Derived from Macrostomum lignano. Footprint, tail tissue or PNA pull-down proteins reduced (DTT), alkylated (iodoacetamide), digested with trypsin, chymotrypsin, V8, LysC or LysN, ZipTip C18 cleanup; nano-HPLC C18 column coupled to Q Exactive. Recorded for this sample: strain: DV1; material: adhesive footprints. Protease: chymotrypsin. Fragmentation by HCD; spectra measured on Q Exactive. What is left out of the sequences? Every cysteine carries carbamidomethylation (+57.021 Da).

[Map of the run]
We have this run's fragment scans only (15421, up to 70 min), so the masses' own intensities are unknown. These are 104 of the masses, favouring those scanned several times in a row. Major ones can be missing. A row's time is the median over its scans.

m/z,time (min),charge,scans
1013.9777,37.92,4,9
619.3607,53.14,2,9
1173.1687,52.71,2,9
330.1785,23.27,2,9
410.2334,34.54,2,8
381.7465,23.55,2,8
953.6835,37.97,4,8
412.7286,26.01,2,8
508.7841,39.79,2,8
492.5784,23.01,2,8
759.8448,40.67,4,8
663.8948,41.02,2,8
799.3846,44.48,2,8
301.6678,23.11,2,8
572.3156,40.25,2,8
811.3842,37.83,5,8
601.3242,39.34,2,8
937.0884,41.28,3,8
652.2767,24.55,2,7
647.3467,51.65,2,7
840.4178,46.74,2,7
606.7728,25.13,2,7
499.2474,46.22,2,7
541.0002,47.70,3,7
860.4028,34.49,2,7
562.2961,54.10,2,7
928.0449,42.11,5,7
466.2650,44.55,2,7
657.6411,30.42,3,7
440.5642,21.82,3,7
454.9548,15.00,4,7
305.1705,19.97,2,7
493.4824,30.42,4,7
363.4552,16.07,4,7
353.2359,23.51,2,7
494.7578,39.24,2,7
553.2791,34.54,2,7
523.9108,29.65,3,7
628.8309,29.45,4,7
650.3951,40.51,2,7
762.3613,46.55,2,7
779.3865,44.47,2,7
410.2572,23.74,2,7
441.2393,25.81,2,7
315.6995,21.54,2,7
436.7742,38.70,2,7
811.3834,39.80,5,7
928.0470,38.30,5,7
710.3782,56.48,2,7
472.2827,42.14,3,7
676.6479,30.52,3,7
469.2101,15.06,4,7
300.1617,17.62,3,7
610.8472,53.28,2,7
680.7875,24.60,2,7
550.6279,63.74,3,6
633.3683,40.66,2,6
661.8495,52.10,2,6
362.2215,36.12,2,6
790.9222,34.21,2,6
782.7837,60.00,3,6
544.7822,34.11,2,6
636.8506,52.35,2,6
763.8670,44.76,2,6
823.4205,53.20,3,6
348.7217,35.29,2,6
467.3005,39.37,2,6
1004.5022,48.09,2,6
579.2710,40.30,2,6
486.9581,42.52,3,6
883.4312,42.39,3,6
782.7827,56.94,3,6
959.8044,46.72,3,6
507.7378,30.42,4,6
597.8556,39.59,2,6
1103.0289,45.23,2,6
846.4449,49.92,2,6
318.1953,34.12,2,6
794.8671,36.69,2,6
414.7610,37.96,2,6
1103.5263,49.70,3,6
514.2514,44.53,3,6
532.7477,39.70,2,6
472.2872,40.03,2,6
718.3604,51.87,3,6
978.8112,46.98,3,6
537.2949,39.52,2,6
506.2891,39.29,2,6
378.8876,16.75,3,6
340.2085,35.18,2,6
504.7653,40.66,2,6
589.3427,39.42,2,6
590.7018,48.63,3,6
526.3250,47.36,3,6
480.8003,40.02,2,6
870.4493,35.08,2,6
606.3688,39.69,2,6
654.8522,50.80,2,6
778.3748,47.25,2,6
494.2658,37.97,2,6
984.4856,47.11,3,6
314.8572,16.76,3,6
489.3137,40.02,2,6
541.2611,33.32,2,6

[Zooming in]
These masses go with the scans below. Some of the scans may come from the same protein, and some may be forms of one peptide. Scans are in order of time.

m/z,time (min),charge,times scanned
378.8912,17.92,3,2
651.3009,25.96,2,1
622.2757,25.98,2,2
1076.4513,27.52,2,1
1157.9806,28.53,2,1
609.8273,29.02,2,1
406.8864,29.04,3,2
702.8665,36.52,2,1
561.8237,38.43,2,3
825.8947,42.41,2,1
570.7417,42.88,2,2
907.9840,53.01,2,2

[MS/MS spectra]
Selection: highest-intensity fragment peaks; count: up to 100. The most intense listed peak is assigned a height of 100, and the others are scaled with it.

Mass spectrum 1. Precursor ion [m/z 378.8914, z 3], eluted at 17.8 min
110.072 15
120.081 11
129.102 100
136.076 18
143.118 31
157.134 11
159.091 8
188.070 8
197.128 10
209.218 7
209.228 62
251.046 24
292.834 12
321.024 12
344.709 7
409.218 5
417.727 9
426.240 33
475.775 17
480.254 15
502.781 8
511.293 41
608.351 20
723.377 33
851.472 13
Match: IAVKDKAARY - very strong
Protein: Ribosomal_S7 domain-containing protein (A0A1I8GDL2)
Peak assignments:
mz,ion
136.076,imm(Y)
157.134,a2
409.218,y3
417.727,y7-NH3^2
426.240,y7^2
475.775,y8^2
480.254,y4
502.781,y9-NH3^2
511.293,y9^2
608.351,y5
723.377,y6
851.472,y7

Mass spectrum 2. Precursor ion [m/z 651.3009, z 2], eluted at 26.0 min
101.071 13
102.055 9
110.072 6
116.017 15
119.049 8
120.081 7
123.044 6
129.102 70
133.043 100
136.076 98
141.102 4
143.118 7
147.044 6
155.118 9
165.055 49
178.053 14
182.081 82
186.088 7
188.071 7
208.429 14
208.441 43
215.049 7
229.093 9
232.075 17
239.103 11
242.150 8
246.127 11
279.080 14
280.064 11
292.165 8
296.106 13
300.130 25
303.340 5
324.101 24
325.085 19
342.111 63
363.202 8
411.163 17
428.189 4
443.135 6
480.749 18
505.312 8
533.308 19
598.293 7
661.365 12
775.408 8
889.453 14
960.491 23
Match: KYAGLQGGNACY - very strong
Protein: WSC domain-containing protein (BOX15_Mlig032065g1, A0A267G580)
Peak assignments:
mz,ion
101.071,imm(Q)
133.043,imm(C(cam))
136.076,imm(Y)
182.081,y1
229.093,internal GGN
242.150,internal AGL
292.165,b2
300.130,internal GGNA
324.101,y2-H2O
342.111,y2
363.202,b3
480.749,b10^2
505.312,a5
533.308,b5
661.365,b6
775.408,b8
889.453,b9
960.491,b10

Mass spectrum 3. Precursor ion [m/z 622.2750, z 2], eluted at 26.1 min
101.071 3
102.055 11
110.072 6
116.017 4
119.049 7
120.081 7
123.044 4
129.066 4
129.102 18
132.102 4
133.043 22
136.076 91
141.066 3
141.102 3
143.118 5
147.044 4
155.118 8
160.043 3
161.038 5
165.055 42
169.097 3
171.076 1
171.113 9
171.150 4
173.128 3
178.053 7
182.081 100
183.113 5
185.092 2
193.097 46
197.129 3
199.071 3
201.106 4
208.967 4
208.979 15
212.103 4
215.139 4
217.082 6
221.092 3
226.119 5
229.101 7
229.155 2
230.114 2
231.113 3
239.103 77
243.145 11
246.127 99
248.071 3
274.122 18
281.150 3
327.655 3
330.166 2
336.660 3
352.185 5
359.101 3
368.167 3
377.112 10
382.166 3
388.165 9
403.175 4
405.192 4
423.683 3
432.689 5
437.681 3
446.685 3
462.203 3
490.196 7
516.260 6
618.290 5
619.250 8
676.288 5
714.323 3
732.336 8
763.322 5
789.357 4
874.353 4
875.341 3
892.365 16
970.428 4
Match: CINKCSELGY - very strong
Protein: WSC domain-containing protein (BOX15_Mlig032065g1, A0A267G580)
Peak assignments:
mz,ion
102.055,imm(E)
133.043,a1
136.076,imm(Y)
143.118,internal LG-CO
171.113,internal LG
182.081,y1
199.071,internal SE-H2O
217.082,internal SE
221.092,y2-H2O
239.103,y2
243.145,internal NK
246.127,a2
248.071,internal CS
274.122,b2
330.166,internal SEL
352.185,y3
359.101,internal CSE-H2O
377.112,internal CSE
382.166,b6^2
388.165,b3
403.175,internal NKC
437.681,b7-H2O^2
446.685,b7^2
490.196,internal CSEL
516.260,b4
676.288,b5
763.322,b6
874.353,b7-H2O
875.341,b7-NH3
892.365,b7
970.428,y8

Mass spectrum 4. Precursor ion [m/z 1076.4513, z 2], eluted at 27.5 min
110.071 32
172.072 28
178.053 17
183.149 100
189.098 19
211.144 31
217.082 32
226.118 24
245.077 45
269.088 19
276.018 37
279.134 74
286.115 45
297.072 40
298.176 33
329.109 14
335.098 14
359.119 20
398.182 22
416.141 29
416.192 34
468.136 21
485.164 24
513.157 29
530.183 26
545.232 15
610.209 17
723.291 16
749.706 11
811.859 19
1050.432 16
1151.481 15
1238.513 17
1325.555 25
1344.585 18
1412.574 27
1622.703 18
Match: DENGNPISSSTSTSTEEHPY - very strong
Protein: WSC domain-containing protein (BOX15_Mlig032065g1, A0A267G580)
Peak assignments:
mz,ion
110.071,imm(H)
172.072,internal NG
183.149,internal PI-CO
211.144,internal PI
217.082,a2
245.077,b2
279.134,y2
286.115,internal NGN
298.176,internal PIS
359.119,b3
398.182,y3-H2O
416.141,b4
416.192,y3
513.157,b5-NH3
530.183,b5
545.232,y4
610.209,b6-NH3
723.291,b7-NH3
811.859,y15^2
1050.432,y9
1151.481,y10
1238.513,y11
1325.555,y12
1412.574,y13
1622.703,y15

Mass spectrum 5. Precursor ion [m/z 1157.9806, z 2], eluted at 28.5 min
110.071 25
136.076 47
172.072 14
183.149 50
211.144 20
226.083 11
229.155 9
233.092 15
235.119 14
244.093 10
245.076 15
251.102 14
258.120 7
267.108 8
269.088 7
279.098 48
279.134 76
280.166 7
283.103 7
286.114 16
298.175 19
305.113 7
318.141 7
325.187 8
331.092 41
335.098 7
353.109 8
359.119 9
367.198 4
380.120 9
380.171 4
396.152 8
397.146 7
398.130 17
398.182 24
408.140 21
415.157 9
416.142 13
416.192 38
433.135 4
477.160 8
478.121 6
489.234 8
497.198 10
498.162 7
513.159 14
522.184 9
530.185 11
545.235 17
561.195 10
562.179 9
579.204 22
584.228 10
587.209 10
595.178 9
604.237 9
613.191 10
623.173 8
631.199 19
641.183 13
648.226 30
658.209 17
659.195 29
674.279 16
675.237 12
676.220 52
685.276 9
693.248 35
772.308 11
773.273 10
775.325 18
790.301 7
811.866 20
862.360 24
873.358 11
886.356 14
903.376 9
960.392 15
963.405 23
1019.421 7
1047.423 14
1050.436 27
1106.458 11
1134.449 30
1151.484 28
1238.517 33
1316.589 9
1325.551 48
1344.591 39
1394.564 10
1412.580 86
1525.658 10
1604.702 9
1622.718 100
Compared with scan 4, this peptide measures about 163.06 Da heavier. Recurring here: that scan's y4, y9, y10, y11, y12, y13, y15 and y15^2. Shifted by that mass: that scan's b2 to 408.140 (b3 here), b3 to 522.184 (b4 here), b4 to 579.204 (b5 here), b5 to 693.248 (b6 here).
Match: YDENGNPISSSTSTSTEEHPY - very strong
Protein: WSC domain-containing protein (BOX15_Mlig032065g1, A0A267G580)
Peak assignments:
mz,ion
110.071,imm(H)
136.076,imm(Y)
172.072,internal NG
183.149,internal PI-CO
211.144,internal PI
226.083,internal EN-H2O
235.119,internal HP
244.093,internal EN
245.076,internal DE
251.102,a2
267.108,internal EH
279.098,b2
279.134,y2
280.166,internal PIS-H2O
286.114,internal NGN
298.175,internal PIS
325.187,internal NPI
359.119,internal DEN
396.152,internal EEH
398.182,y3-H2O
408.140,b3
415.157,internal ENGN
416.142,internal DENG
416.192,y3
497.198,internal TEEH
522.184,b4
545.235,y4
561.195,b5-H2O
562.179,b5-NH3
579.204,b5
674.279,y5
675.237,b6-H2O
676.220,b6-NH3
693.248,b6
773.273,b7-NH3
775.325,y6
790.301,b7
811.866,y15^2
862.360,y7
886.356,b8-NH3
903.376,b8
963.405,y8
1050.436,y9
1151.484,y10
1238.517,y11
1325.551,y12
1394.564,y13-H2O
1412.580,y13
1525.658,y14
1604.702,y15-H2O
1622.718,y15

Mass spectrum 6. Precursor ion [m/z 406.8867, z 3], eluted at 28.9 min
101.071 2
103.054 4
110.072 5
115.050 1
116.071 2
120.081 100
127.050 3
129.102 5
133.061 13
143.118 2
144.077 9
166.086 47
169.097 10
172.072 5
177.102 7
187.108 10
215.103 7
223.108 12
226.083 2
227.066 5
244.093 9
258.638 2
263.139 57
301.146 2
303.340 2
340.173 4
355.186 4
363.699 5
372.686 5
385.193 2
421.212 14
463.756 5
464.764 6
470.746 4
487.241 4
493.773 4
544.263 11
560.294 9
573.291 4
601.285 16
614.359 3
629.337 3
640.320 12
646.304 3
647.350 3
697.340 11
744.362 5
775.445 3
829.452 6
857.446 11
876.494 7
Match: VDQTKRDLPF - very strong
Protein: WSC domain-containing protein (BOX15_Mlig032065g1, A0A267G580)
Peak assignments:
mz,ion
101.071,imm(Q)
120.081,imm(F)
166.086,y1
187.108,a2
215.103,b2
244.093,internal DQ
263.139,y2
493.773,y8-H2O^2
560.294,y9^2
629.337,y5-H2O
647.350,y5
775.445,y6
876.494,y7

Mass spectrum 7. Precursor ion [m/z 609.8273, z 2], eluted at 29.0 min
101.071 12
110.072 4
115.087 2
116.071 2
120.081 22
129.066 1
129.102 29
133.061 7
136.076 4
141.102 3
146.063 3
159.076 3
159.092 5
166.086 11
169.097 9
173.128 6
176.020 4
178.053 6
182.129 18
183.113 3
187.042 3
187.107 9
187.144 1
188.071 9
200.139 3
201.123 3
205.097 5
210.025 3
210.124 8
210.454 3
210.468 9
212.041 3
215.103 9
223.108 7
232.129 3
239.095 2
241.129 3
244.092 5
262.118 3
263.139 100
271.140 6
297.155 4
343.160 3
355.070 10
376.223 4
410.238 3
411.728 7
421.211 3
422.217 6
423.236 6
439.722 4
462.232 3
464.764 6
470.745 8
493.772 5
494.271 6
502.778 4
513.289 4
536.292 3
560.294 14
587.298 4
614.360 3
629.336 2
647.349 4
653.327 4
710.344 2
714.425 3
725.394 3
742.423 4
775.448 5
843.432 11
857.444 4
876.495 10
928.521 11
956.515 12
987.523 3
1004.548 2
Same neutral mass as scan 6, at another charge and at about the same time. The peaks in common include scan 6's b2, y1, y2, y5, y6, y7 and y9^2.
Match: VDQTKRDLPF - very strong
Protein: WSC domain-containing protein (BOX15_Mlig032065g1, A0A267G580)
Peak assignments:
mz,ion
101.071,imm(Q)
120.081,imm(F)
166.086,y1
187.107,a2
215.103,b2
244.092,internal DQ
263.139,y2
343.160,b3
376.223,y3
422.217,b7^2
493.772,y8-H2O^2
494.271,y8-NH3^2
502.778,y8^2
560.294,y9^2
629.336,y5-H2O
647.349,y5
775.448,y6
843.432,b7
876.495,y7
928.521,a8
956.515,b8
987.523,y8-NH3
1004.548,y8

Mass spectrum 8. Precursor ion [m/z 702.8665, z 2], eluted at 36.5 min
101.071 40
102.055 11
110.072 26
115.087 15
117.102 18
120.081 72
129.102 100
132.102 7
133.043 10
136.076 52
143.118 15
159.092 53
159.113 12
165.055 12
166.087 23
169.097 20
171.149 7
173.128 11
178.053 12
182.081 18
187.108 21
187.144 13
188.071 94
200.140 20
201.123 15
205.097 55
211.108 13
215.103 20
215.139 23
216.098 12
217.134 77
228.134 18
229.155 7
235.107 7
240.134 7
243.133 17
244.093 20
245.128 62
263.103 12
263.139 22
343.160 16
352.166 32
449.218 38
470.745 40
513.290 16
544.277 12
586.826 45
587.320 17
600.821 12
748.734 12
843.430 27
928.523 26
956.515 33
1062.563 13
Against scan 7, the neutral mass is about 186.08 Da heavier. Recurring here: scan 7's b2, b3, b7 and b8. Shifted by that mass: scan 7's y1 to 352.166 (y2 here), y2 to 449.218 (y3 here), y7 to 1062.563 (y8 here).
Match: VDQTKRDLPFW - strong
Protein: WSC domain-containing protein (BOX15_Mlig032065g1, A0A267G580)
Peak assignments:
mz,ion
101.071,imm(Q)
120.081,imm(F)
159.092,imm(W)
187.108,a2
205.097,y1
215.103,b2
343.160,b3
352.166,y2
449.218,y3
600.821,b10^2
843.430,b7
928.523,a8
956.515,b8
1062.563,y8

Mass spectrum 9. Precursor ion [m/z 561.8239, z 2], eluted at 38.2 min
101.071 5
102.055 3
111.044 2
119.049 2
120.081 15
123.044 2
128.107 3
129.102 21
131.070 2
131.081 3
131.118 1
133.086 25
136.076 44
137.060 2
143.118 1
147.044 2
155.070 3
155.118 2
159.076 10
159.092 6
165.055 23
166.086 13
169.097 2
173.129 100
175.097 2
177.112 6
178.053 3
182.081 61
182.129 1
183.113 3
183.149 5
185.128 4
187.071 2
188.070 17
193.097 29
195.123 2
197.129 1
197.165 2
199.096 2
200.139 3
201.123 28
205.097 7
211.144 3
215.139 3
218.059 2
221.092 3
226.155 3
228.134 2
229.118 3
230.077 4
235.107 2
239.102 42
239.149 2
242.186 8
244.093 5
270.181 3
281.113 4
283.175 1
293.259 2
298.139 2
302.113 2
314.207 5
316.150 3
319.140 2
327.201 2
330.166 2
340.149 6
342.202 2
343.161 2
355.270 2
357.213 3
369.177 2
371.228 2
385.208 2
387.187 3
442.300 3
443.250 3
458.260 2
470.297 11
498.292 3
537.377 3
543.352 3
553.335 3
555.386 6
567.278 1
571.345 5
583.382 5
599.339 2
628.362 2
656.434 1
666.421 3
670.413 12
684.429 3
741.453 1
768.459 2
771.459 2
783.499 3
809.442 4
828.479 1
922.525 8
Match: LSIVLGSTIGY - strong
Protein: Copper transport protein (A0A1I8HLD0)
Peak assignments:
mz,ion
136.076,imm(Y)
173.129,a2
182.081,y1
183.113,b2-H2O
197.129,internal TI-H2O
201.123,b2
215.139,internal TI
221.092,y2-H2O
239.102,y2
270.181,internal VLG
314.207,b3
357.213,internal VLGS
555.386,a6
583.382,b6
670.413,b7
771.459,b8
809.442,y8
922.525,y9

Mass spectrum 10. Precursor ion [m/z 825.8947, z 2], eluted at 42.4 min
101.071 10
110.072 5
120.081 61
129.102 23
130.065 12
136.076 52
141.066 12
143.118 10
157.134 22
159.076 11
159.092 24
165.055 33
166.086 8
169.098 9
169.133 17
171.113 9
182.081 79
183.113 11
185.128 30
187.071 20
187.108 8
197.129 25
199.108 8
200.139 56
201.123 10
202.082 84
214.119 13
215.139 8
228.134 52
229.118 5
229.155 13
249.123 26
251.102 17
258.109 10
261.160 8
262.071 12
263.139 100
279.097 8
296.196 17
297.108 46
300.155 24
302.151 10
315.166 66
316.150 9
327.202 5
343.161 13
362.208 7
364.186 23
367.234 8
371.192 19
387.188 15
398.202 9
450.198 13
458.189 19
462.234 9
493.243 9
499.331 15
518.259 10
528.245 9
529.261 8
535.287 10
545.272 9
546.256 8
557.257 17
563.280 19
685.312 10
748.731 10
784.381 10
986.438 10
Match: NLDDVQVSDIALADY - very strong
Protein: Ribosomal_S7 domain-containing protein (A0A1I8GDL2)
Peak assignments:
mz,ion
101.071,imm(Q)
136.076,imm(Y)
182.081,y1
200.139,a2
228.134,b2
279.097,y2-H2O
297.108,y2
300.155,internal DIA
315.166,a3
316.150,internal SDI
327.202,internal VQV
343.161,b3
371.192,internal ALAD
387.188,internal SDIA
458.189,b4
529.261,a5
557.257,b5
685.312,b6
784.381,b7
986.438,b9

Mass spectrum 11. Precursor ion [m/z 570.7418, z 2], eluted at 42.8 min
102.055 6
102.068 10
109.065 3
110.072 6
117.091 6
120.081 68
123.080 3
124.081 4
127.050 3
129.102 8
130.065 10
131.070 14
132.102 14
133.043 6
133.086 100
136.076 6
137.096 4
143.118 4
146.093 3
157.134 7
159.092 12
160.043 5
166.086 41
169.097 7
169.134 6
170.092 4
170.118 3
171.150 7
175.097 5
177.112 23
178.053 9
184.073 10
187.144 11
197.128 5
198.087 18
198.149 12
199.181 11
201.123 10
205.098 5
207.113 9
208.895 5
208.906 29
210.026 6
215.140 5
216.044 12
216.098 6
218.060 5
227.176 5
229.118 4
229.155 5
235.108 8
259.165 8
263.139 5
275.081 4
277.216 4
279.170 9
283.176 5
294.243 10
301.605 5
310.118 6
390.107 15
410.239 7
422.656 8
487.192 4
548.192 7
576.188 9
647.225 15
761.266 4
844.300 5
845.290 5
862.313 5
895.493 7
Match: CGGDWANTIF - very strong
Protein: WSC domain-containing protein (BOX15_Mlig032065g1, A0A267G580)
Peak assignments:
mz,ion
120.081,imm(F)
133.043,a1
159.092,imm(W)
166.086,y1
218.060,b2
275.081,b3
279.170,y2
390.107,b4
487.192,internal DWAN
548.192,a5
576.188,b5
647.225,b6
761.266,b7
844.300,b8-H2O
845.290,b8-NH3
862.313,b8

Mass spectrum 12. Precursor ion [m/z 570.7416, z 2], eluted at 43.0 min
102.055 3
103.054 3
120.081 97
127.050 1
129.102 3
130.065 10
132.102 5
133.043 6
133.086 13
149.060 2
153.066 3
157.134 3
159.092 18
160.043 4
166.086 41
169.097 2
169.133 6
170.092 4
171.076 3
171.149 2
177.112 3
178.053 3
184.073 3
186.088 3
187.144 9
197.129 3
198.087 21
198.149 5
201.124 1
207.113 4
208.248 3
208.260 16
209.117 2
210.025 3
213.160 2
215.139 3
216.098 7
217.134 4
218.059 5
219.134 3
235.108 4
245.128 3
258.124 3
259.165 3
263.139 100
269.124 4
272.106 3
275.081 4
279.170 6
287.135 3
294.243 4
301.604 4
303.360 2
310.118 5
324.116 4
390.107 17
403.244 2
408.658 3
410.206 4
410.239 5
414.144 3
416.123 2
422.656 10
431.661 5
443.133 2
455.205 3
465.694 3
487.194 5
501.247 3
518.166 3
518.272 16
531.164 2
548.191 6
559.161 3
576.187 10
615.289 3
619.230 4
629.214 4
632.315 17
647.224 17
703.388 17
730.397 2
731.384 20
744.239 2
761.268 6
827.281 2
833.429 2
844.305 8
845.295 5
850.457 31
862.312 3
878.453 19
Same precursor as scan 11 and at about the same time. The peaks in common include scan 11's b3, b4, b5, b6, b7, b8, y1 and y2.
Match: CGGDWANTIF - very strong
Protein: WSC domain-containing protein (BOX15_Mlig032065g1, A0A267G580)
Peak assignments:
mz,ion
120.081,imm(F)
133.043,a1
159.092,imm(W)
166.086,y1
218.059,b2
269.124,internal ANT-H2O
275.081,b3
279.170,y2
287.135,internal ANT
390.107,b4
487.194,internal DWAN
548.191,a5
576.187,b5
619.230,a6
629.214,b6-H2O
647.224,b6
744.239,b7-NH3
761.268,b7
844.305,b8-H2O
845.295,b8-NH3
862.312,b8

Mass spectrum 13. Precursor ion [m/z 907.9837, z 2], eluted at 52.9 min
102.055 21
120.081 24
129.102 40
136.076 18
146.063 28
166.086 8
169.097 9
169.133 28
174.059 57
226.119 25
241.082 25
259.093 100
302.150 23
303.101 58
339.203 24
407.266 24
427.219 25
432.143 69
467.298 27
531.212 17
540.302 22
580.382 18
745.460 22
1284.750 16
Match: [Acetyl]-MEEVPTVELPQIKLF - very strong
Protein: Ribosomal_S7 domain-containing protein (A0A1I8GDL2)
Peak assignments:
mz,ion
102.055,imm(E)
120.081,imm(F)
146.063,a1
166.086,y1
174.059,b1
226.119,internal PQ
241.082,internal EE-H2O
259.093,internal EE
303.101,b2
339.203,internal LPQ
407.266,y3
427.219,internal EVPT
432.143,b3
467.298,internal PQIK
531.212,b4
540.302,internal PTVEL
580.382,internal PQIKL
745.460,y6
1284.750,y11

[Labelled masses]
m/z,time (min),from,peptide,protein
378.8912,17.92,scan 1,IAVKDKAARY,Ribosomal_S7 domain-containing protein (A0A1I8GDL2)
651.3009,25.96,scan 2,KYAGLQGGNACY,WSC domain-containing protein (A0A267G580)
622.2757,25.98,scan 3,CINKCSELGY,WSC domain-containing protein (A0A267G580)
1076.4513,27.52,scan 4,DENGNPISSSTSTSTEEHPY,WSC domain-containing protein (A0A267G580)
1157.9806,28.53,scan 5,YDENGNPISSSTSTSTEEHPY,WSC domain-containing protein (A0A267G580)
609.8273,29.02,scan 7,VDQTKRDLPF,WSC domain-containing protein (A0A267G580)
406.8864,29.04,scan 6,VDQTKRDLPF,WSC domain-containing protein (A0A267G580)
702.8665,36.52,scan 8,VDQTKRDLPFW,WSC domain-containing protein (A0A267G580)
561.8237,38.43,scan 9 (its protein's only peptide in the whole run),LSIVLGSTIGY,Copper transport protein (A0A1I8HLD0) (rests on one peptide)
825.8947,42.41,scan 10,NLDDVQVSDIALADY,Ribosomal_S7 domain-containing protein (A0A1I8GDL2)
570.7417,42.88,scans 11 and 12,CGGDWANTIF,WSC domain-containing protein (A0A267G580)
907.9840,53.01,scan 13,[Acetyl]-MEEVPTVELPQIKLF,Ribosomal_S7 domain-containing protein (A0A1I8GDL2)

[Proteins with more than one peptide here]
- Scans 1, 10 and 13: 3 peptides of Ribosomal_S7 domain-containing protein (A0A1I8GDL2). These scans cover residues 1-15 and 19-43 of its 395 residues.
- Scans 2, 3, 4, 5, 6, 7, 8, 11 and 12: 7 peptides of WSC domain-containing protein (BOX15_Mlig032065g1, A0A267G580). These scans cover residues 1129-1150, 1202-1212, 1422-1431 and 1460-1480 of its 1483 residues.